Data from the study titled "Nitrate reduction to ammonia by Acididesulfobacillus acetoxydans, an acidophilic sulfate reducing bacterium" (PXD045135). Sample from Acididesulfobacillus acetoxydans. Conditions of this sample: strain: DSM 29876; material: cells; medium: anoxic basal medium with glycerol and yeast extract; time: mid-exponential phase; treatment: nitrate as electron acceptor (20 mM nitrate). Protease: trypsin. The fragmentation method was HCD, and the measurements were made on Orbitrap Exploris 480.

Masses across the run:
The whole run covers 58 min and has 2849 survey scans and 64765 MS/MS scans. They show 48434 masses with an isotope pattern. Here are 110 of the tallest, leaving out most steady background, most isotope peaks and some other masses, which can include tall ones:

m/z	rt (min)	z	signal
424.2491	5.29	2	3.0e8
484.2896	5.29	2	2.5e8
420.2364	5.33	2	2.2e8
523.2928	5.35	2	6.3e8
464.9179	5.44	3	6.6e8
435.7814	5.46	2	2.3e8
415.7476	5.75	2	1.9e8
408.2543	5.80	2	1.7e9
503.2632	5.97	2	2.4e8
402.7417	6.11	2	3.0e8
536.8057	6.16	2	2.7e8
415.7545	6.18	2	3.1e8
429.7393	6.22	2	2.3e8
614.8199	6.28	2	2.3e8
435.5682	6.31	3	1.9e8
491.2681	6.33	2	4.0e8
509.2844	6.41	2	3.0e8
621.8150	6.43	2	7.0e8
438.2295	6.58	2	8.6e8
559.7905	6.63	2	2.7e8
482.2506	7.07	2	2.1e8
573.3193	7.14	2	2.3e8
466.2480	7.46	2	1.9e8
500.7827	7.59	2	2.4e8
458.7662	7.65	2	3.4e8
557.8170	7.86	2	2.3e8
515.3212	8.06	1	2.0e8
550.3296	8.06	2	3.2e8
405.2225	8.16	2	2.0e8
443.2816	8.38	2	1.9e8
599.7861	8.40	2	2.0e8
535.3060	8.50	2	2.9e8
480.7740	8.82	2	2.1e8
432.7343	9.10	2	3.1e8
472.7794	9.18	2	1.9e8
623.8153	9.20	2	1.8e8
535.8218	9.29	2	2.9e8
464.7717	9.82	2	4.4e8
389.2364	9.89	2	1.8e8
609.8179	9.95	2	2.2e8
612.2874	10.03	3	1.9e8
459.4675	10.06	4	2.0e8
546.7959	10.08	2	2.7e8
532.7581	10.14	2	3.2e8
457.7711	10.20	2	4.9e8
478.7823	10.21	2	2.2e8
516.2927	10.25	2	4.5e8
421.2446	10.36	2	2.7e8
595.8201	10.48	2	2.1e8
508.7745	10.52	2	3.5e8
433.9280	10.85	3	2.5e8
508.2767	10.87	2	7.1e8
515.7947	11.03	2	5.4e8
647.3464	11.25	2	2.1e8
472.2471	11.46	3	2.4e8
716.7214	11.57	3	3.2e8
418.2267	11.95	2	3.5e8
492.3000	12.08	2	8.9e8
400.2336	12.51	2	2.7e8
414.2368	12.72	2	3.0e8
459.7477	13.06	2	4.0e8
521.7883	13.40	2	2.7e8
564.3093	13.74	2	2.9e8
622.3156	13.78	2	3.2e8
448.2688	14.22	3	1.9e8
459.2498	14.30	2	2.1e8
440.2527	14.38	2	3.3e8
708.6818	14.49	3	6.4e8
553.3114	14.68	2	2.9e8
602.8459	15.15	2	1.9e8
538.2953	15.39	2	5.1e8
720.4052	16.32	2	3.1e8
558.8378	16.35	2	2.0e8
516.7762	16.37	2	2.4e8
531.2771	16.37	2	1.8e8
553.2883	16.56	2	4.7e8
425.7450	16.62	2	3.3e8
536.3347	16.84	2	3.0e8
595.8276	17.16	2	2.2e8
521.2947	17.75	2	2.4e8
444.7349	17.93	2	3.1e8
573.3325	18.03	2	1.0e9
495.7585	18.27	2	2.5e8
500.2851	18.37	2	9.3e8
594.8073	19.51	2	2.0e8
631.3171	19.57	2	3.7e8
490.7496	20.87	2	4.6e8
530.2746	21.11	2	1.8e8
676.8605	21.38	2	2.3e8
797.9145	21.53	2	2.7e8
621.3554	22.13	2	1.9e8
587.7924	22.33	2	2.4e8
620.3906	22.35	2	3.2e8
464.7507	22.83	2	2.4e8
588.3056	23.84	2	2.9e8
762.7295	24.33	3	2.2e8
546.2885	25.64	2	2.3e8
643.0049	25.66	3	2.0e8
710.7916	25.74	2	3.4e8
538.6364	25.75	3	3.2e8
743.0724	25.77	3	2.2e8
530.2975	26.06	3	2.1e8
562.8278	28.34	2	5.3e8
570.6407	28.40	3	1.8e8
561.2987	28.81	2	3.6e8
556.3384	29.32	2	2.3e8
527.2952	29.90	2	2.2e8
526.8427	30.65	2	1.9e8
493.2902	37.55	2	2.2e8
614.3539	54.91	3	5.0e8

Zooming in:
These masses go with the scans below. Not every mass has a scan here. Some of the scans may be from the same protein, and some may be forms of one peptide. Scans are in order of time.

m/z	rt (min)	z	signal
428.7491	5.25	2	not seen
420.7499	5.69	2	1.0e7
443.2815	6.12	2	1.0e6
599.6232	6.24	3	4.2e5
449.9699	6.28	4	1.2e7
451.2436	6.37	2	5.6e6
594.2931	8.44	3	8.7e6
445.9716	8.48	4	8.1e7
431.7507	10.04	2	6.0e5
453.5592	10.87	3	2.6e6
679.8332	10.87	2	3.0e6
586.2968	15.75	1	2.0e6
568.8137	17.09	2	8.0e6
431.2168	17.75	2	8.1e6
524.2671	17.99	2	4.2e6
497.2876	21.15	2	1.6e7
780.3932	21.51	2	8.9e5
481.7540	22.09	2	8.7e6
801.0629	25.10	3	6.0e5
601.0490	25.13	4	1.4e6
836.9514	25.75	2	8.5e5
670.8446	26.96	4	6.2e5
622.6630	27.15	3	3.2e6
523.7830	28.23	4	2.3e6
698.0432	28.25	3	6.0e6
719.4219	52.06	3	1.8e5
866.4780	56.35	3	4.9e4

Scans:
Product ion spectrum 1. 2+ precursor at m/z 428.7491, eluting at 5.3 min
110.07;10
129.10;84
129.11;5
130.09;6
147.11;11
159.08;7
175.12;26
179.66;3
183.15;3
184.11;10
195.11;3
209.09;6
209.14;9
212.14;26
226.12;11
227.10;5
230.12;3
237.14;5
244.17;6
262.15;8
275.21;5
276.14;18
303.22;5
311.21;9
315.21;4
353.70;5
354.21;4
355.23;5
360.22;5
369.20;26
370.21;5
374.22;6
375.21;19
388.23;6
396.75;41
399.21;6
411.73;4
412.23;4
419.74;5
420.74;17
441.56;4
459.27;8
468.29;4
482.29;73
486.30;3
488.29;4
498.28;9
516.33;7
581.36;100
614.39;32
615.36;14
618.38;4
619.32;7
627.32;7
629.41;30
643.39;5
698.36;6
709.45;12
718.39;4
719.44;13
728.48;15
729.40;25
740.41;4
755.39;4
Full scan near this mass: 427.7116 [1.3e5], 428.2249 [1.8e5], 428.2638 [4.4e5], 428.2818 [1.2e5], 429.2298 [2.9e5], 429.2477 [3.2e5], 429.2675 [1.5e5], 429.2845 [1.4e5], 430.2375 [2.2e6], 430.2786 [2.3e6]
Ranked matches: {"M(ox)KVLGHR": "confident, 99%"}
Protein: Glycerophosphodiester phosphodiesterase domain protein (DEACI_1307, A0A8S0WML7)
Peak assignments:
y1 +R 175.12
y3 +GH 369.20
y4 +L 482.29
y5 +V 581.36
y6 +K 709.45
y6++ 355.23
b2 +M(ox)K 276.14
b3 +V 375.21
b4 +L 488.29
b2-CH4SO 212.14
b3-CH4SO 311.21
b6-CH4SO 618.38
prec-CH4SO++ 396.75
prec-H2O++ 419.74
Imm-H 110.07
Imm-R 129.11

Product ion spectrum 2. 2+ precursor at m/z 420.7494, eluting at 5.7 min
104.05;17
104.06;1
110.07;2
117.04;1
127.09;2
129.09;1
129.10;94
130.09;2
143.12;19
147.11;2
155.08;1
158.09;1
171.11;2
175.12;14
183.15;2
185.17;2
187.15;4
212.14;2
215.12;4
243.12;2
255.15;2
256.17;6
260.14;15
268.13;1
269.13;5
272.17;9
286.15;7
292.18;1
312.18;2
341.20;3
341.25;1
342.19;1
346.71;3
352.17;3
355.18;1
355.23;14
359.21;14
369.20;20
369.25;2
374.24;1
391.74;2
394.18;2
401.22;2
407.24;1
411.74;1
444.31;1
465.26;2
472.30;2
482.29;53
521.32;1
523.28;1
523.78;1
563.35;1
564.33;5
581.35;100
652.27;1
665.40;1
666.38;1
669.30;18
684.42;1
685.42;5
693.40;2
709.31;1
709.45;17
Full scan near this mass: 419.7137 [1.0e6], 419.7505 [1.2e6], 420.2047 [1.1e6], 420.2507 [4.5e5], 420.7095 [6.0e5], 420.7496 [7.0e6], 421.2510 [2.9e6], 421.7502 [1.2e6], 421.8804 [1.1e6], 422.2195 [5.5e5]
Against scan 1, the neutral mass is about 16.00 Da lighter. The peaks in common include that scan's y1, y3, y4, y5, y6 and y6++. Shifted by that mass: scan 1's b2 to 260.14, b3 to 359.21, b4 to 472.30.
Ranked matches: {"MKVLGHR": "confident, 99%"}
Protein: Glycerophosphodiester phosphodiesterase domain protein (DEACI_1307, A0A8S0WML7)
Peak assignments:
y1 +R 175.12
y2 +H 312.18
y3 +G 369.20
y4 +L 482.29
y5 +V 581.35
y6 +K 709.45
y6++ 355.23
b2 +MK 260.14
b3 +V 359.21
b4 +L 472.30
b6 +GH 666.38
y1-NH3 158.09
y3-NH3 352.17
y4-NH3 465.26
y5-NH3 564.33
y6-NH3++ 346.71
b2-NH3 243.12
b3-H2O 341.20
prec-H2O++ 411.74
internal LG-CO 143.12
internal LG 171.11
internal VLGH 407.24
Imm-M 104.05
Imm-H 110.07

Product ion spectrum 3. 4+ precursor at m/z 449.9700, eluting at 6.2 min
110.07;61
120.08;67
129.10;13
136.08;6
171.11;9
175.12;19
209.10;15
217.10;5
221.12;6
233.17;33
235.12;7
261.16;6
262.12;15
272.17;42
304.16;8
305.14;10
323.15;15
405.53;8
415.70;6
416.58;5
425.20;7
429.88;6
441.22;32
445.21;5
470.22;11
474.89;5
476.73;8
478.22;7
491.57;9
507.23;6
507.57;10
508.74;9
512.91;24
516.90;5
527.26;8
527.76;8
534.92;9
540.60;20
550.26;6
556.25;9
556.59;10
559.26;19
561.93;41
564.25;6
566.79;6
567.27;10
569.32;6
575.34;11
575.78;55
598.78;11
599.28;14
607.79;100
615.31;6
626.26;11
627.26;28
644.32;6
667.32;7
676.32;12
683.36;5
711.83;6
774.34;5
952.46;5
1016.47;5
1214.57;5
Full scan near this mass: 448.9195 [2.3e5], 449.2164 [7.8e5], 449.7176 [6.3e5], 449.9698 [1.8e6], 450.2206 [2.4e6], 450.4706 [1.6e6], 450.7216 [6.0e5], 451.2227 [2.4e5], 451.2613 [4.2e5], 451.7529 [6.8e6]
Ranked matches: {"LFNAHPTGEM(ox)NKHER": "confident, 99%"}
Protein: succinate dehydrogenase (DEACI_2531, A0A8S0WZ93)
Peak assignments:
y1 +R 175.12
y2 +E 304.16
y3 +H 441.22
y3++ 221.12
y4 +K 569.32
y5 +N 683.36
y6++ +M(ox) 415.70
y8 +GE 1016.47
y8++ 508.74
y9++ +T 559.26
y10 +P 1214.57
y10++ 607.79
y10+++ 405.53
y11++ +H 676.32
y12++ +A 711.83
y12+++ 474.89
y13+++ +N 512.91
y14+++ +F 561.93
b2 +LF 261.16
y8-CH4SO 952.46
y8-CH4SO++ 476.73
y9-CH4SO++ 527.26
y9-H2O++ 550.26
y10-CH4SO++ 575.78
y10-H2O++ 598.78
y10-NH3++ 599.28
y11-CH4SO++ 644.32
y11-H2O++ 667.32
a2 233.17
internal AH 209.10
internal HP 235.12
internal FN 262.12
internal NAH 323.15
internal FNAH 470.22
Imm-H 110.07
Imm-F 120.08
y9-CH4SO++ M+1 527.76

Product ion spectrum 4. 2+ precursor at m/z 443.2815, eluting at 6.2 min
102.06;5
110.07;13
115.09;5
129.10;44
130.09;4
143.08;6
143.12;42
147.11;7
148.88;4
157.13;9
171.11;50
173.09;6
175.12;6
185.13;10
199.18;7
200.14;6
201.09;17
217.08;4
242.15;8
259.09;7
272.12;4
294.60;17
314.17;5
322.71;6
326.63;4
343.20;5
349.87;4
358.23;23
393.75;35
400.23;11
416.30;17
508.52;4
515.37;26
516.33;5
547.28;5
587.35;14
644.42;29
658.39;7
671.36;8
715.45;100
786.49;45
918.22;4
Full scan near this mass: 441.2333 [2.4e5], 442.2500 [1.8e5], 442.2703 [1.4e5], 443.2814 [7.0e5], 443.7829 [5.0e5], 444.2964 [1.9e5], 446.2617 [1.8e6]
Ranked matches: {"VAAEVIRK": "confident, 99%"}
Protein: Glycerophosphodiester phosphodiesterase domain protein (DEACI_1307, A0A8S0WML7)
Peak assignments:
y1 +K 147.11
y3 +IR 416.30
y4 +V 515.37
y5++ +E 322.71
y6 +A 715.45
y6++ 358.23
y7 +A 786.49
y7++ 393.75
b2 +VA 171.11
b3 +A 242.15
y1-H2O 129.10
y1-NH3 130.09
a2 143.12
internal AA-CO 115.09
internal AA 143.08
internal AE-CO 173.09
internal AE 201.09
internal AAE 272.12
Imm-E 102.06

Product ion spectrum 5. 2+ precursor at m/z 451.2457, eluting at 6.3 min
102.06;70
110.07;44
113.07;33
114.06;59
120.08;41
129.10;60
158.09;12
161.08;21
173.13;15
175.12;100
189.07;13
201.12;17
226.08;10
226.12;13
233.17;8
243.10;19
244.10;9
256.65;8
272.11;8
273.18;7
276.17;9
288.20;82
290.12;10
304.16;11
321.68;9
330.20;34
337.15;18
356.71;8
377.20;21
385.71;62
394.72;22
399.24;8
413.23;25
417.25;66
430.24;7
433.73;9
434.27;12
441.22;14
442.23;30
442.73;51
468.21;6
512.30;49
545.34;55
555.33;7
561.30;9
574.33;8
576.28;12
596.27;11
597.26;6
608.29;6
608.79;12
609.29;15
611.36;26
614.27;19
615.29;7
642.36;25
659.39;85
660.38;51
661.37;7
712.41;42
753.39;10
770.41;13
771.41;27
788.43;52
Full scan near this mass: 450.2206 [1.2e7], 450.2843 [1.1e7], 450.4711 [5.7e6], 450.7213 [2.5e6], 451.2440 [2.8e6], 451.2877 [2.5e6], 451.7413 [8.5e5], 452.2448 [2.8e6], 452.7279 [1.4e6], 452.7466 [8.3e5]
Ranked matches: {"(ac)-AENKEIR": "confident, 99%"}
Protein: succinate dehydrogenase (DEACI_2531, A0A8S0WZ93)
Peak assignments:
y1 +R 175.12
y2 +I 288.20
y3 +E 417.25
y4 +K 545.34
y4++ 273.18
y5 +N 659.39
y5++ 330.20
y6 +E 788.43
y6++ 394.72
b1 +(ac)-A 114.06
b2 +E 243.10
y1-NH3 158.09
y3-H2O 399.24
y5-NH3 642.36
y5-NH3++ 321.68
y6-H2O 770.41
y6-NH3 771.41
y6-H2O++ 385.71
b4-NH3 468.21
b5-H2O 596.27
prec-NH3++ 442.73
internal EN-H2O 226.08
internal EN 244.10
Imm-E 102.06
Probably mixed in: GMTVVHTR [z=2] - b2 189.07, y2 276.17, b3 290.12, y3 413.23, y4 512.30, y5 611.36, y6 712.41

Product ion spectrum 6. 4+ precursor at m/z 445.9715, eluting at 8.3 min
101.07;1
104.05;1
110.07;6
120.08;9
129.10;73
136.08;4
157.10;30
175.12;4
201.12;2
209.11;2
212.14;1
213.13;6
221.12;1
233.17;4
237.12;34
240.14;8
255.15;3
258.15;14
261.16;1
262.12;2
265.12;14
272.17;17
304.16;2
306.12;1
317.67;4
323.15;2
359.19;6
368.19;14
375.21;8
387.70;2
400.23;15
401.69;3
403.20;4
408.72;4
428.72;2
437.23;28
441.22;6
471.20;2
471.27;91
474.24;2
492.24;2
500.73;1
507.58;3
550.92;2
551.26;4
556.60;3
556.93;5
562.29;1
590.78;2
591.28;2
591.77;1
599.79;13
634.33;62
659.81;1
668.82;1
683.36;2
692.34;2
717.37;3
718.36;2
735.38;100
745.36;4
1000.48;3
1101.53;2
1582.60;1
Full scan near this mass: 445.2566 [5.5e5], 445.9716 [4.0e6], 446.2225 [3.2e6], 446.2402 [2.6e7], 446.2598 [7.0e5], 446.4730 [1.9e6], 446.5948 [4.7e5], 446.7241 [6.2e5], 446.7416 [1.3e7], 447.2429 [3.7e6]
Compared with scan 3, the neutral mass is about 15.99 Da lighter. The peaks in common include scan 3's b2, y1, y2, y3, y3++ and y5. Shifted by that mass, divided by the ion's charge: that scan's y8 to 1000.48, y8++ to 500.73, y9++ to 551.26, y10++ to 599.79, y13+++ to 507.58.
Ranked matches: {"LFNAHPTGEMNKHER": "probable, 90%"}
Protein: succinate dehydrogenase (DEACI_2531, A0A8S0WZ93)
Peak assignments:
y1 +R 175.12
y2 +E 304.16
y3 +H 441.22
y3++ 221.12
y5 +NK 683.36
y8 +GEM 1000.48
y8++ 500.73
y9 +T 1101.53
y9++ 551.26
y10++ +P 599.79
y13+++ +NAH 507.58
y14+++ +F 556.60
b2 +LF 261.16
b3 +N 375.21
y10-H2O++ 590.78
y10-NH3++ 591.28
y11-NH3++ 659.81
a2 233.17
Imm-M 104.05
Imm-H 110.07
Imm-F 120.08
y14+++ M+1 556.93
Probably mixed in: GVTYAQPR [z=2] - b2 157.10, b3 258.15, y2 272.17, y3 400.23, y4 471.27, y5 634.33, y6 735.38

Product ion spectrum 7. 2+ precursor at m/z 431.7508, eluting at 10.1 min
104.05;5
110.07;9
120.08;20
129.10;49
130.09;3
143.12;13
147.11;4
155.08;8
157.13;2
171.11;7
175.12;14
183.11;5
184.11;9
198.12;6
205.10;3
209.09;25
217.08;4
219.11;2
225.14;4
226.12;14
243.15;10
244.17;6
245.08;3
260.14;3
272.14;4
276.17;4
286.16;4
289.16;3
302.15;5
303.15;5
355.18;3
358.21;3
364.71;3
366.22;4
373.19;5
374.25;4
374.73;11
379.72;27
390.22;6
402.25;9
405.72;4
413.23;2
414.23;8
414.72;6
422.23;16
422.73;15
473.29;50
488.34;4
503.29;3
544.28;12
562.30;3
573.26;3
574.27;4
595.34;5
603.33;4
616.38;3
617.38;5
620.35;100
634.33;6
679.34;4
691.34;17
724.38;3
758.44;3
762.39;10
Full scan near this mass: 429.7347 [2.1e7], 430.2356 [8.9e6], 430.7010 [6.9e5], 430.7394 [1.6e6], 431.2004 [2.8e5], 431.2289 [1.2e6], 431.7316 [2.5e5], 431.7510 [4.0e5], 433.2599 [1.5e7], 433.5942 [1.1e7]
Ranked matches: {"NKFALNR": "confident, 99%"}
Protein: succinate dehydrogenase (DEACI_2531, A0A8S0WZ93)
Peak assignments:
y1 +R 175.12
y2 +N 289.16
y3 +L 402.25
y4 +A 473.29
y5 +F 620.35
y6++ +K 374.73
b2 +NK 243.15
b3 +F 390.22
y2-NH3 272.14
y5-NH3 603.33
y6-NH3++ 366.22
b2-H2O 225.14
b2-NH3 226.12
b3-NH3 373.19
internal FA 219.11
internal KF 276.17
Imm-F 120.08

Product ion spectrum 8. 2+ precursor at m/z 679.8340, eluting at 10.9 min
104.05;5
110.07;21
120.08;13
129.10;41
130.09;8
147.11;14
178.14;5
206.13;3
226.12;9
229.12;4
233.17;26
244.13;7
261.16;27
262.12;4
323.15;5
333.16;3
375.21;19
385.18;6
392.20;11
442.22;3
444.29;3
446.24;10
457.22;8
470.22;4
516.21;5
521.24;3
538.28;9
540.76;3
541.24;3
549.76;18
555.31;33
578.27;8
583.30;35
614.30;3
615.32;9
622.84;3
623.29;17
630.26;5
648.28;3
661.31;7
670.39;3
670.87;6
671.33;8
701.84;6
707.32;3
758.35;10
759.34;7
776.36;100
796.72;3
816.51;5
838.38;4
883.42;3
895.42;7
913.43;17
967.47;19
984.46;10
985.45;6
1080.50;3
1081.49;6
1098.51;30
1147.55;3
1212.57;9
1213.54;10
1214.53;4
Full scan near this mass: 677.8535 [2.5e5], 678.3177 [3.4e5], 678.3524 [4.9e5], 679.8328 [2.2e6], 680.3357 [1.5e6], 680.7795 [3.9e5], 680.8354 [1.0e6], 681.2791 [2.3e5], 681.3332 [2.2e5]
Compared with scan 6, the neutral mass is about 422.20 Da lighter. Recurring here: scan 6's b2 and b3. Shifted by that mass: that scan's y8 to 578.27 (y5 here).
Ranked matches: {"LFNAHPTGEMNK": "confident, 99%"}
Protein: succinate dehydrogenase (DEACI_2531, A0A8S0WZ93)
Peak assignments:
y1 +K 147.11
y3 +MN 392.20
y4 +E 521.24
y5 +G 578.27
y7 +PT 776.36
y8 +H 913.43
y8++ 457.22
y9 +A 984.46
y11++ +FN 623.29
b2 +LF 261.16
b3 +N 375.21
b4 +A 446.24
b5 +H 583.30
b9 967.47
b10 +M 1098.51
b10++ 549.76
b11 +N 1212.57
y1-H2O 129.10
y1-NH3 130.09
y2-NH3 244.13
y6-H2O 661.31
y7-H2O 758.35
y7-NH3 759.34
y8-H2O 895.42
b10-H2O 1080.50
b10-NH3 1081.49
b10-NH3++ 541.24
a2 233.17
a5 555.31
internal FN 262.12
internal NAH 323.15
internal FNA 333.16
internal PTGE 385.18
internal PTGEM 516.21
internal PTGEMN 630.26
Imm-M 104.05
Imm-H 110.07
Imm-F 120.08

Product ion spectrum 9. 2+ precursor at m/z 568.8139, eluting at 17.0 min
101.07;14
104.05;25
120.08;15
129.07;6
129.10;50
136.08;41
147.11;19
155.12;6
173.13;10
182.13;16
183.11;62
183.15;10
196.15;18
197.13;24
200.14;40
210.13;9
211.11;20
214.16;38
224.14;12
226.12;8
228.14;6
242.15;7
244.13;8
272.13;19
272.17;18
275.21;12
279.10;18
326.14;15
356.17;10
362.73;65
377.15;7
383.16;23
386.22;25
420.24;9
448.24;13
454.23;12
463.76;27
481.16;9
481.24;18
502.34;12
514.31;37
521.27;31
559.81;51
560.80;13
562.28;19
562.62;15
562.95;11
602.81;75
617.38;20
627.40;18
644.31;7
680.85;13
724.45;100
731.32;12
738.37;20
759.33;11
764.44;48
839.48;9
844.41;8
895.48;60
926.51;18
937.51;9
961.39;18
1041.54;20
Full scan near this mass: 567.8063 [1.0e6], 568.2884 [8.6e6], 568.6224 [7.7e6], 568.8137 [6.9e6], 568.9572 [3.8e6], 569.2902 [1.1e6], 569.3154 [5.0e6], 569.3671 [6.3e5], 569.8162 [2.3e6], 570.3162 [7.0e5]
Ranked matches: {"QIMFDNLKK": "confident, 99%"}
Protein: succinate dehydrogenase (DEACI_2531, A0A8S0WZ93)
Peak assignments:
y1 +K 147.11
y2 +K 275.21
y4 +NL 502.34
y6 +FD 764.44
y7 +M 895.48
y7++ 448.24
b2 +QI 242.15
y1-H2O 129.10
b2-H2O 224.14
b3-NH3 356.17
b6-H2O 731.32
b7-H2O 844.41
a1 101.07
a2 214.16
prec-H2O++ 559.81
internal FDN 377.15
Imm-M 104.05
Imm-F 120.08
Probably mixed in: QVDGVYDSDPLKNPR [z=3] - b2 228.14, y2 272.17, y3 386.22, y4 514.31, y5 627.40, y6 724.45, y7 839.48, y8 926.51, y9 1041.54

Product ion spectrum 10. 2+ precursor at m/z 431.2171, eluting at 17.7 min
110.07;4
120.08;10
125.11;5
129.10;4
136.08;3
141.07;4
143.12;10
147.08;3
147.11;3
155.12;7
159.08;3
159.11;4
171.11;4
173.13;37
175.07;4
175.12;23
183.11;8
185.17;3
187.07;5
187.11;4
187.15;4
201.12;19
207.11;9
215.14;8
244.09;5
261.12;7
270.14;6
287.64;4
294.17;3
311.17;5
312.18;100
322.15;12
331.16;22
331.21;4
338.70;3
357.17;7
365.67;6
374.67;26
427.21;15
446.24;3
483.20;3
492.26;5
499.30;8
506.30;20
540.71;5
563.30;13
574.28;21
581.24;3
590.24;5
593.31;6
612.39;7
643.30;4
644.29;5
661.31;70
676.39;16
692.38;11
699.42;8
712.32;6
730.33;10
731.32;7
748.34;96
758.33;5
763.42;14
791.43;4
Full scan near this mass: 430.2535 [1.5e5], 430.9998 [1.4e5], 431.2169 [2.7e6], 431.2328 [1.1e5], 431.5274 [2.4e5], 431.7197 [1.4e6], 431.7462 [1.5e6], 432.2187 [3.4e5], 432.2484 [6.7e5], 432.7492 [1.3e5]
Ranked matches: {"LSSFDHR": "confident, 99%"}
Protein: Glycerophosphodiester phosphodiesterase domain protein (DEACI_1307, A0A8S0WML7)
Peak assignments:
y1 +R 175.12
y2 +H 312.18
y3 +D 427.21
y4 +F 574.28
y4++ 287.64
y5 +S 661.31
y5++ 331.16
y6 +S 748.34
y6++ 374.67
b2 +LS 201.12
y2-H2O 294.17
y5-H2O 643.30
y5-H2O++ 322.15
y6-H2O 730.33
y6-NH3 731.32
y6-H2O++ 365.67
b2-H2O 183.11
b3-H2O 270.14
a2 173.13
internal SS-CO 147.08
internal SS 175.07
Imm-H 110.07
Imm-F 120.08

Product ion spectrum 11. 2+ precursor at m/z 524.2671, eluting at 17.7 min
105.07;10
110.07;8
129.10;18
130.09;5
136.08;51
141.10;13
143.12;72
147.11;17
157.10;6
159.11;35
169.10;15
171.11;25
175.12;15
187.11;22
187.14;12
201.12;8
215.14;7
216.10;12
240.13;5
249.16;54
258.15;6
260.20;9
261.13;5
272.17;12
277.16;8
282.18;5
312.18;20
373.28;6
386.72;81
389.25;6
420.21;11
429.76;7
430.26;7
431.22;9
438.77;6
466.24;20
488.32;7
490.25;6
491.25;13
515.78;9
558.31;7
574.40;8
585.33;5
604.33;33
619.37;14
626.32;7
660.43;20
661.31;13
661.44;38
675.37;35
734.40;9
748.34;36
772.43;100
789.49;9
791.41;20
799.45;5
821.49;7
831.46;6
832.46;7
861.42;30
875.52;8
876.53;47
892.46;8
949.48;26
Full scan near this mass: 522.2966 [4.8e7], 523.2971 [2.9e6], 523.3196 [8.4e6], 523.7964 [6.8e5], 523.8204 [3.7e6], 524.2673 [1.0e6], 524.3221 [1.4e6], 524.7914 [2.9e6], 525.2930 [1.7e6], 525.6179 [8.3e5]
Relative to scan 10, the neutral mass is about 186.10 Da heavier. Recurring here: that scan's y1, y2, y5 and y6.
Ranked matches: {"SVLSSFDHR": "confident, 99%"}
Protein: Glycerophosphodiester phosphodiesterase domain protein (DEACI_1307, A0A8S0WML7)
Peak assignments:
y1 +R 175.12
y2 +H 312.18
y5 +SFD 661.31
y6 +S 748.34
y7 +L 861.42
y7++ 431.22
b2 +SV 187.11
b2-H2O 169.10
b3-H2O 282.18
a2 159.11
Imm-H 110.07
Probably mixed in: GLSQSTVILK [z=2] - y1 147.11, b2 171.11, b3 258.15, y2 260.20, y3 373.28, y6 660.43, y8 875.52

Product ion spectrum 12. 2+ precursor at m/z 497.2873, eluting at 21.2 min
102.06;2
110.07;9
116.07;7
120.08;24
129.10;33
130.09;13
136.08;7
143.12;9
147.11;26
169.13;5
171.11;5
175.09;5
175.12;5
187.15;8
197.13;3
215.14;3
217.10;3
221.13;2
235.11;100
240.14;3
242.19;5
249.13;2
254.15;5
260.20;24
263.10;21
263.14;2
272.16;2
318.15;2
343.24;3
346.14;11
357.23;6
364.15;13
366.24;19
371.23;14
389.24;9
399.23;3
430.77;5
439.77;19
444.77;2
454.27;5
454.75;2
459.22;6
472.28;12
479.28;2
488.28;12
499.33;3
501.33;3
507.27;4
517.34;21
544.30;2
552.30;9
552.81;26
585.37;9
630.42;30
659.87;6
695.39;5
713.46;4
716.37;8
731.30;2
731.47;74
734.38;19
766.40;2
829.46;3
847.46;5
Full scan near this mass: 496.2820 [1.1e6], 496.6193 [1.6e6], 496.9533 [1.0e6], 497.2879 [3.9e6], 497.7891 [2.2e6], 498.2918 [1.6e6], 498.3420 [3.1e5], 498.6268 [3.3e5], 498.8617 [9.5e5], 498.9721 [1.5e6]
Ranked matches: {"DFTLKELK": "confident, 99%"}
Protein: Glycerophosphodiester phosphodiesterase domain protein (DEACI_1307, A0A8S0WML7)
Peak assignments:
y1 +K 147.11
y2 +L 260.20
y3 +E 389.24
y4 +K 517.34
y5 +L 630.42
y6 +T 731.47
y6++ 366.24
y7++ +F 439.77
b2 +DF 263.10
b3 +T 364.15
b6 +LKE 734.38
b7 +L 847.46
y1-H2O 129.10
y1-NH3 130.09
y2-H2O 242.19
y3-H2O 371.23
y4-H2O 499.33
y6-H2O 713.46
y6-H2O++ 357.23
y7-H2O++ 430.77
b3-H2O 346.14
b4-H2O 459.22
b6-H2O 716.37
a2 235.11
prec-H2O++ 488.28
internal TL-CO 187.15
internal TL-H2O 197.13
internal TL 215.14
internal FT-CO 221.13
internal FT 249.13
internal TLK 343.24
internal TLKE 472.28
Imm-E 102.06
Imm-F 120.08

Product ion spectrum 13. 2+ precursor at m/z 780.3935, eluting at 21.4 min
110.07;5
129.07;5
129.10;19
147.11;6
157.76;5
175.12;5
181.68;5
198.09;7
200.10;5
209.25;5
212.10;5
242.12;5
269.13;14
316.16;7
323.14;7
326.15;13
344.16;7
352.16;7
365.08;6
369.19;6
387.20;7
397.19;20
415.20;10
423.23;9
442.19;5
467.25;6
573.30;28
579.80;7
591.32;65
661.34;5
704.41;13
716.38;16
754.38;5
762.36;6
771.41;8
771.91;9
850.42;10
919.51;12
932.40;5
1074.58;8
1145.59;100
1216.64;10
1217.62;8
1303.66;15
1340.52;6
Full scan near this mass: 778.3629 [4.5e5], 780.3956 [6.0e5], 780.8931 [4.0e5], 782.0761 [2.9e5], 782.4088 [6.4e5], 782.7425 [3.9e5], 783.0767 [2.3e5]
Ranked matches: {"GAAGSAPENTLPAFEK": "confident, 99%"}
Protein: Glycerophosphodiester phosphodiesterase domain protein (DEACI_1307, A0A8S0WML7)
Peak assignments:
y1 +K 147.11
y3 +FE 423.23
y5 +PA 591.32
y6 +L 704.41
y8 +NT 919.51
y10 +PE 1145.59
y10++ 573.30
y11 +A 1216.64
y12 +S 1303.66
y14++ +AG 716.38
b2 +GA 129.07
b3 +A 200.10
b5 +GS 344.16
b6 +A 415.20
y1-H2O 129.10
b5-H2O 326.15
b6-H2O 397.19
a5 316.16
a6 387.20
internal PENT 442.19

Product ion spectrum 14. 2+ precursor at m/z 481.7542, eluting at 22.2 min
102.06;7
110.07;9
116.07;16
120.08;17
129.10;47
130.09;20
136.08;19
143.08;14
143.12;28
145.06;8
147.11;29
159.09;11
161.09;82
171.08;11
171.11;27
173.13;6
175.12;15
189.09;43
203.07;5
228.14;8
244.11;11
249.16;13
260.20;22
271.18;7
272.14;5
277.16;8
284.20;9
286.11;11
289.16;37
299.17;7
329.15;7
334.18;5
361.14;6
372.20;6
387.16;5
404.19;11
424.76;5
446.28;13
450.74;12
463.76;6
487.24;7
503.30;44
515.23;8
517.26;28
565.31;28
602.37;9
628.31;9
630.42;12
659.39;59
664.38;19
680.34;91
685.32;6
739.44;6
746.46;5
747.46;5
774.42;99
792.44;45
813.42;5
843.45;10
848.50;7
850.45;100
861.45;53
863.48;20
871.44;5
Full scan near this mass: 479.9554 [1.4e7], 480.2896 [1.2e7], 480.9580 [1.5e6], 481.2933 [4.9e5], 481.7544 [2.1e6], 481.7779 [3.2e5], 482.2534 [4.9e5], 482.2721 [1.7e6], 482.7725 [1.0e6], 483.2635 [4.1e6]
Ranked matches: {"TSDGVGWLK": "confident, 99%"}
Protein: Glycerophosphodiester phosphodiesterase domain protein (DEACI_1307, A0A8S0WML7)
Peak assignments:
y1 +K 147.11
y2 +L 260.20
y3 +W 446.28
y4 +G 503.30
y5 +V 602.37
y6 +G 659.39
y7 +D 774.42
y8 +S 861.45
b2 +TS 189.09
b4 +DG 361.14
y1-H2O 129.10
y1-NH3 130.09
y8-H2O 843.45
b2-H2O 171.08
b3-H2O 286.11
a2 161.09
internal DGVG 329.15
Imm-W 159.09
Probably mixed in: IGIYLDNR [z=2] - b2 171.11, y1 175.12, b3 284.20, y2 289.16, y3 404.19, y5 680.34, y7 850.45

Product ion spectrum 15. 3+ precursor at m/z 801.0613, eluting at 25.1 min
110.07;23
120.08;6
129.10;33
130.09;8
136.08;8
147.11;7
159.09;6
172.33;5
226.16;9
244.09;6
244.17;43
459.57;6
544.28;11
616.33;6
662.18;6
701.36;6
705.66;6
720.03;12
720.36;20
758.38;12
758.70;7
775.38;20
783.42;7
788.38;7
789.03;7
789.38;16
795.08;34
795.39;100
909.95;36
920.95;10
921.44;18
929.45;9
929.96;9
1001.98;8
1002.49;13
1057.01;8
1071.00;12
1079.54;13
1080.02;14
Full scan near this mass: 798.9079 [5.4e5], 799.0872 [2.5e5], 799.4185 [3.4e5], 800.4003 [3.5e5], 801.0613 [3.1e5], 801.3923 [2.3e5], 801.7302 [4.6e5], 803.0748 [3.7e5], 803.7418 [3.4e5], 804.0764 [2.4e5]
Ranked matches: {"QDGPGKPSRWEEFTIEYHPK": "probable, 90%"}
Protein: succinate dehydrogenase (DEACI_2531, A0A8S0WZ93)
Peak assignments:
y1 +K 147.11
y2 +P 244.17
y4 +YH 544.28
y14++ 909.95
y16++ +GK 1002.49
y18++ +GP 1079.54
y18+++ 720.03
b2 +QD 244.09
b16++ 929.45
y1-H2O 129.10
y1-NH3 130.09
y2-H2O 226.16
b16-NH3++ 920.95
b17-H2O++ 1001.98
b18-NH3++ 1071.00
prec-NH3+++ 795.39
Imm-H 110.07
Imm-F 120.08
Imm-Y 136.08
Imm-W 159.09

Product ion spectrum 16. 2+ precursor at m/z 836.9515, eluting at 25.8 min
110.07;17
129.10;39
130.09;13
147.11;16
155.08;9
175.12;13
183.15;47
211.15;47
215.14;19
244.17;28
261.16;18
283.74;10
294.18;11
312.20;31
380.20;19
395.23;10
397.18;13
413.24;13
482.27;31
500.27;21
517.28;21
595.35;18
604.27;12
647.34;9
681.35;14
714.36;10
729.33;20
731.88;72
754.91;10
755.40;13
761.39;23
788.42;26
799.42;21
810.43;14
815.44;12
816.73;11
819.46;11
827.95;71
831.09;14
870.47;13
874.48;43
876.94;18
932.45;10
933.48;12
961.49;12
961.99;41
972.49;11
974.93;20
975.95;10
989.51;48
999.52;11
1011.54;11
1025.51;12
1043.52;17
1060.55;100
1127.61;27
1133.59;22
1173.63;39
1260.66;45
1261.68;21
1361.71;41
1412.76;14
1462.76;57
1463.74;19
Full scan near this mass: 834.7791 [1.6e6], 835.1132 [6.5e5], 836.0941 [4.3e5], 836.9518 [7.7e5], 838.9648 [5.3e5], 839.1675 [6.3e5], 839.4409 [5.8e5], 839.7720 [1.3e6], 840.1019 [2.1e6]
Ranked matches: {"PLTTSIADLNRETNK": "confident, 99%"}
Protein: succinate dehydrogenase (DEACI_2531, A0A8S0WZ93)
Peak assignments:
y1 +K 147.11
y2 +N 261.16
y5 +RET 647.34
y6 +N 761.39
y7 +L 874.48
y8 +D 989.51
y9 +A 1060.55
y10 +I 1173.63
y11 +S 1260.66
y12 +T 1361.71
y12++ 681.35
y13 +T 1462.76
y13++ 731.88
y14++ +L 788.42
b2 +PL 211.15
b3 +T 312.20
b4 +T 413.24
b5 +S 500.27
b8 +IAD 799.42
b13 1412.76
y1-H2O 129.10
y1-NH3 130.09
y8-NH3 972.49
y9-NH3 1043.52
b3-H2O 294.18
b4-H2O 395.23
b5-H2O 482.27
b6-H2O 595.35
a2 183.15
prec-H2O++ 827.95
internal LT 215.14

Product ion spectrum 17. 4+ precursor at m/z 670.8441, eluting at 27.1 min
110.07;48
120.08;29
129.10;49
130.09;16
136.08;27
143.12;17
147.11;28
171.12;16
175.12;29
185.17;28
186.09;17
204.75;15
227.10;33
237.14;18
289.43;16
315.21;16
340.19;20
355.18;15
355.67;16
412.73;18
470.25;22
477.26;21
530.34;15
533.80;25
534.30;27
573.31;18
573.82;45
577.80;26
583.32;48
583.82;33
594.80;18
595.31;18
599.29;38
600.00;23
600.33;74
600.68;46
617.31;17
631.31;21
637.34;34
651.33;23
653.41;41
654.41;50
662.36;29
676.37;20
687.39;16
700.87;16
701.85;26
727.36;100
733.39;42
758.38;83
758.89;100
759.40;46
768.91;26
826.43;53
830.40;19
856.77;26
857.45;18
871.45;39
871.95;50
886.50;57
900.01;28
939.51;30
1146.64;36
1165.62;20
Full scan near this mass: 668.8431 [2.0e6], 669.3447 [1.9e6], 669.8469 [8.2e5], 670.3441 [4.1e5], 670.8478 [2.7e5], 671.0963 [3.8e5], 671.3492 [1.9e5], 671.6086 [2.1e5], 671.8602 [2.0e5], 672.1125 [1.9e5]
Ranked matches: {"IGAGHLH(ox)PHFAFVDPELVQESHAR": "unlikely, 10%", "IGAGHLHPH(ox)FAFVDPELVQESHAR": "unlikely, 10%", "IGAGH(ox)LHPHFAFVDPELVQESHAR": "unlikely, 10%", "another sequence or form": "likely, 70%"}
The peaks do not settle the modification site.
Protein: Glycerophosphodiester phosphodiesterase domain protein (DEACI_1307, A0A8S0WML7), if the peptide is right
Peak assignments, taking the likeliest candidate:
y1 +R 175.12
y4 +SHA 470.25
y5 +E 599.29
y6 +Q 727.36
y7 +V 826.43
y8 +L 939.51
y10 +PE 1165.62
b2 +IG 171.12
b11++ 577.80
b12++ +F 651.33
b13++ +V 700.87
b14++ +D 758.38
b16++ +PE 871.45
y6-H2O++ 355.18
y6-NH3++ 355.67
a2 143.12
internal GAG 186.09
Imm-H 110.07
Imm-F 120.08
b14++ M+1 758.89
b16++ M+1 871.95

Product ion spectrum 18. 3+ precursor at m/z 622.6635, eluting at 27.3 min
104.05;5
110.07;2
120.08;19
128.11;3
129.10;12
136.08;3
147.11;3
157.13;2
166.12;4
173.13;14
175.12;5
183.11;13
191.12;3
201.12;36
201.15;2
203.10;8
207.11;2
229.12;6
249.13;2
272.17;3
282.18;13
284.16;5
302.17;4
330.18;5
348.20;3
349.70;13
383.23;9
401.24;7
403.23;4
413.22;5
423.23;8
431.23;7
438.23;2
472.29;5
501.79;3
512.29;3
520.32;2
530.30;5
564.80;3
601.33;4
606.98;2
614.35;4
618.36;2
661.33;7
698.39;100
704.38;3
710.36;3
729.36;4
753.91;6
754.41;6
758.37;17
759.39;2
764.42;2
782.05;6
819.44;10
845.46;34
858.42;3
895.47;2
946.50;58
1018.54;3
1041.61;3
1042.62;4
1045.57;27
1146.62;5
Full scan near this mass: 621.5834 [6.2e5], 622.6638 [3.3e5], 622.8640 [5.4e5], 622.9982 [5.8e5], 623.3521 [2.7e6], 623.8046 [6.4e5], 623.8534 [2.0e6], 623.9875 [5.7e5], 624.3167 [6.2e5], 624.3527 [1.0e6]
Relative to scan 9, the neutral mass is about 729.36 Da heavier. Shared peaks include that scan's y1, y6 and y7.
Ranked matches: {"DLMVDRQIMFDNLKK": "confident, 99%"}
Protein: succinate dehydrogenase (DEACI_2531, A0A8S0WZ93)
Peak assignments:
y1 +K 147.11
y6 764.42
y7 +M 895.47
y11++ 704.38
y12++ +V 753.91
y13++ +M 819.44
b2 +DL 229.12
b7 858.42
y1-H2O 129.10
a2 201.12
Imm-M 104.05
Imm-F 120.08
y12++ M+1 754.41
Probably mixed in: VTVTFPESLPR [z=2] - y1 175.12, y2 272.17, b4 401.24, y4 472.29, y5 601.33, y6 698.39, y7 845.46, y8 946.50, y9 1045.57, y10 1146.62

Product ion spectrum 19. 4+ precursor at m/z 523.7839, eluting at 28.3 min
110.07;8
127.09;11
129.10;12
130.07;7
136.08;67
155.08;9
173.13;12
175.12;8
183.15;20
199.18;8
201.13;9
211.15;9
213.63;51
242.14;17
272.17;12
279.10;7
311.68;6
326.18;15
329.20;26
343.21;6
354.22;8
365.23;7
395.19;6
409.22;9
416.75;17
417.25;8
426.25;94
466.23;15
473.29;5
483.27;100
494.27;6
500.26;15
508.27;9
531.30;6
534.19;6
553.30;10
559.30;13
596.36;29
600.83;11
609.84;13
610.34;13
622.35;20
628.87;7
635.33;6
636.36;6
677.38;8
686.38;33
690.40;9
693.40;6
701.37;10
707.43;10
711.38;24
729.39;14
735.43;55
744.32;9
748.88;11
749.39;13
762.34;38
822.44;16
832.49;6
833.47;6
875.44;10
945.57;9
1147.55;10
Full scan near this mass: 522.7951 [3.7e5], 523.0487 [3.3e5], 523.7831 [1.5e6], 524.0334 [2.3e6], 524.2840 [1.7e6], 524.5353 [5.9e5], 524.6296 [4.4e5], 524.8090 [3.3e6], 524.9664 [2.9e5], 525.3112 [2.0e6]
Ranked matches: {"KVHAWIPIDGTYDLGPGPR": "confident, 99%"}
Protein: succinate dehydrogenase (DEACI_2531, A0A8S0WZ93)
Peak assignments:
y1 +R 175.12
y2 +P 272.17
y3 +G 329.20
y4 +P 426.25
y4++ 213.63
y5 +G 483.27
y5++ 242.14
y6 +L 596.36
y7 +D 711.38
y11 1147.55
b3 +KVH 365.23
b5 +AW 622.35
b5++ 311.68
b6 +I 735.43
b7 +P 832.49
b7++ 416.75
b8 +I 945.57
b8++ 473.29
b11++ +DGT 609.84
b13++ +YD 748.88
y4-NH3 409.22
b2-NH3 211.15
b11-H2O++ 600.83
a6 707.43
internal GP-CO 127.09
internal GP 155.08
internal YD 279.10
internal PID 326.18
internal HAW 395.19
internal HAWI 508.27
Imm-H 110.07
Imm-Y 136.08
b11++ M+1 610.34
b13++ M+1 749.39

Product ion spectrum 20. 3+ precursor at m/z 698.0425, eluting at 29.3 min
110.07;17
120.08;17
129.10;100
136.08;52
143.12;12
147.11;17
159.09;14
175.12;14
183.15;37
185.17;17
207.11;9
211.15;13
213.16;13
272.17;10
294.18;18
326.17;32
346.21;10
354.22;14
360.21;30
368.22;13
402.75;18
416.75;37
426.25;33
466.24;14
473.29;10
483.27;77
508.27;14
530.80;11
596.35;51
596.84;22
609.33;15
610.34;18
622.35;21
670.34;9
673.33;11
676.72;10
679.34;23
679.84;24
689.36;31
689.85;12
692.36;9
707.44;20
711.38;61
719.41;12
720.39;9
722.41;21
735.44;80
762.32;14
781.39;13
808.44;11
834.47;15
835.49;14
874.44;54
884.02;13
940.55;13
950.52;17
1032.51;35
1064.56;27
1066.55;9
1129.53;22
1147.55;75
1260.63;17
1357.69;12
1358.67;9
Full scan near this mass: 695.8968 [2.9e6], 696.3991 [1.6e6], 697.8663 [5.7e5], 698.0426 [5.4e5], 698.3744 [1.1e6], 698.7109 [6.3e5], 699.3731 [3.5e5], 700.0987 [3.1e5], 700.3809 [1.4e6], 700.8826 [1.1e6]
Same neutral mass as scan 19, at another charge. Recurring here: that scan's b8++, y1, y2, y4, y5, y6, y7 and y11.
Ranked matches: {"KVHAWIPIDGTYDLGPGPR": "confident, 99%"}
Protein: succinate dehydrogenase (DEACI_2531, A0A8S0WZ93)
Peak assignments:
y1 +R 175.12
y2 +P 272.17
y4 +PG 426.25
y5 +G 483.27
y6 +L 596.35
y7 +D 711.38
y8 +Y 874.44
y10 +GT 1032.51
y11 +D 1147.55
y12 +I 1260.63
y13 +P 1357.69
y13++ 679.34
b5 622.35
b6 +I 735.44
b6++ 368.22
b7++ +P 416.75
b8++ +I 473.29
b9++ +D 530.80
y5-NH3 466.24
y11-H2O 1129.53
y13-H2O++ 670.34
b2-NH3 211.15
a6 707.44
prec-NH3+++ 692.36
internal PID 326.17
internal HAWI 508.27
Imm-H 110.07
Imm-Y 136.08
Imm-W 159.09
y13++ M+1 679.84

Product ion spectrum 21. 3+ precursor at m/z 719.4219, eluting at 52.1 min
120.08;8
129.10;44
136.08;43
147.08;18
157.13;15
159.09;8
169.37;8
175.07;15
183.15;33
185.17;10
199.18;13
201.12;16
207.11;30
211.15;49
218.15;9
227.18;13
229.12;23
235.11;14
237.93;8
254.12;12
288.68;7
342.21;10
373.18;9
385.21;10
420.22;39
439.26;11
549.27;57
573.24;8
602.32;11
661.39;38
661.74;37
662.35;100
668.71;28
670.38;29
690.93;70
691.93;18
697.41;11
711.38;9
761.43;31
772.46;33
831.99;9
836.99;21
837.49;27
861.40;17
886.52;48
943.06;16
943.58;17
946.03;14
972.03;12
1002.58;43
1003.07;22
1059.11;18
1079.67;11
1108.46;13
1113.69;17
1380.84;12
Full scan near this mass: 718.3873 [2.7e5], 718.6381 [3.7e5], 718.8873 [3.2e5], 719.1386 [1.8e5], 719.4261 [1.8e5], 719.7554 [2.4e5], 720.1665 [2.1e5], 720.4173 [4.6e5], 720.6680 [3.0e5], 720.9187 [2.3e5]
Ranked matches: {"SSPLVEYPGIVDKVVELLAK": "probable, 90%"}
Protein: Glycerophosphodiester phosphodiesterase domain protein (DEACI_1307, A0A8S0WML7)
Peak assignments:
y2 +AK 218.15
y10 1113.69
y13 +PGI 1380.84
y13++ 690.93
y14++ +Y 772.46
y15++ +E 836.99
y16++ +V 886.52
y17++ +L 943.06
y18+++ +P 661.39
b2 +SS 175.07
b4 +PL 385.21
y1-H2O 129.10
y2-NH3 201.12
b3-H2O 254.12
a2 147.08
internal PLVE 439.26
internal PLVEY 602.32
Imm-Y 136.08
y15++ M+1 837.49
Probably mixed in: ILAEKDPAKLPWKELGVDIVIESTGR [z=4] - b2 227.18, y4 420.22, y5 549.27, y6 662.35, b6 670.38

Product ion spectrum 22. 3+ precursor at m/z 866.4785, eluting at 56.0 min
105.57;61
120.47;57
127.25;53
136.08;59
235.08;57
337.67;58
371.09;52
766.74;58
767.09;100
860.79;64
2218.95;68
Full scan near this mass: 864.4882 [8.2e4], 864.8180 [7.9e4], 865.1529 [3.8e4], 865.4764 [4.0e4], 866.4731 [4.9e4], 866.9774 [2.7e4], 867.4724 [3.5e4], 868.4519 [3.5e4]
Ranked matches: unidentified

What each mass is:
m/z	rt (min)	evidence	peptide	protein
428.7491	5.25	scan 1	M(ox)KVLGHR	Glycerophosphodiester phosphodiesterase domain protein (A0A8S0WML7)
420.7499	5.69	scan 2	MKVLGHR	Glycerophosphodiester phosphodiesterase domain protein (A0A8S0WML7)
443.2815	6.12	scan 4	VAAEVIRK	Glycerophosphodiester phosphodiesterase domain protein (A0A8S0WML7)
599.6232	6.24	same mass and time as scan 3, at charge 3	LFNAHPTGEM(ox)NKHER	succinate dehydrogenase (A0A8S0WZ93)
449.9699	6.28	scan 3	LFNAHPTGEM(ox)NKHER	succinate dehydrogenase (A0A8S0WZ93)
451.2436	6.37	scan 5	(ac)-AENKEIR	succinate dehydrogenase (A0A8S0WZ93)
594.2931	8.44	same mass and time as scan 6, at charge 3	LFNAHPTGEMNKHER	succinate dehydrogenase (A0A8S0WZ93)
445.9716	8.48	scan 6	LFNAHPTGEMNKHER	succinate dehydrogenase (A0A8S0WZ93)
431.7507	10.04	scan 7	NKFALNR	succinate dehydrogenase (A0A8S0WZ93)
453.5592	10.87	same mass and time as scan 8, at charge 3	LFNAHPTGEMNK	succinate dehydrogenase (A0A8S0WZ93)
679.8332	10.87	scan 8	LFNAHPTGEMNK	succinate dehydrogenase (A0A8S0WZ93)
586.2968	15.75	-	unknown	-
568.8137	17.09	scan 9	QIMFDNLKK	succinate dehydrogenase (A0A8S0WZ93)
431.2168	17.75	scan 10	LSSFDHR	Glycerophosphodiester phosphodiesterase domain protein (A0A8S0WML7)
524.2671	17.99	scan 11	SVLSSFDHR	Glycerophosphodiester phosphodiesterase domain protein (A0A8S0WML7)
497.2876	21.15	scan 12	DFTLKELK	Glycerophosphodiester phosphodiesterase domain protein (A0A8S0WML7)
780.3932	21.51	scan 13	GAAGSAPENTLPAFEK	Glycerophosphodiester phosphodiesterase domain protein (A0A8S0WML7)
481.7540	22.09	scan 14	TSDGVGWLK	Glycerophosphodiester phosphodiesterase domain protein (A0A8S0WML7)
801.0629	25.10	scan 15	QDGPGKPSRWEEFTIEYHPK	succinate dehydrogenase (A0A8S0WZ93)
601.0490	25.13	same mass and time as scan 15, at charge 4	QDGPGKPSRWEEFTIEYHPK	succinate dehydrogenase (A0A8S0WZ93)
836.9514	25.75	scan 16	PLTTSIADLNRETNK	succinate dehydrogenase (A0A8S0WZ93)
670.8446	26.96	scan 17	IGAGHLH(ox)PHFAFVDPELVQESHAR (only a guess)	Glycerophosphodiester phosphodiesterase domain protein (A0A8S0WML7), if the peptide is right
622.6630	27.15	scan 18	DLMVDRQIMFDNLKK	succinate dehydrogenase (A0A8S0WZ93)
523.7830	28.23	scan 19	KVHAWIPIDGTYDLGPGPR	succinate dehydrogenase (A0A8S0WZ93)
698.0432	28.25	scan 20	KVHAWIPIDGTYDLGPGPR	succinate dehydrogenase (A0A8S0WZ93)
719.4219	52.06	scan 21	SSPLVEYPGIVDKVVELLAK	Glycerophosphodiester phosphodiesterase domain protein (A0A8S0WML7)
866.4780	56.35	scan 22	unknown	-

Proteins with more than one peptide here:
- Scans 1, 2, 4, 10, 11, 12, 13, 14 and 21: 8 peptides of Glycerophosphodiester phosphodiesterase domain protein (DEACI_1307, A0A8S0WML7). These scans cover residues 1-23, 55-71, 108-127 and 134-150 of its 251 residues. Scan 17 may belong here too.
- Scans 3, 5, 6, 7, 8, 9, 15, 16, 18, 19 and 20: 9 peptides of succinate dehydrogenase (DEACI_2531, A0A8S0WZ93). These scans cover residues 2-8, 14-33, 108-140, 185-199 and 227-246 of its 250 residues.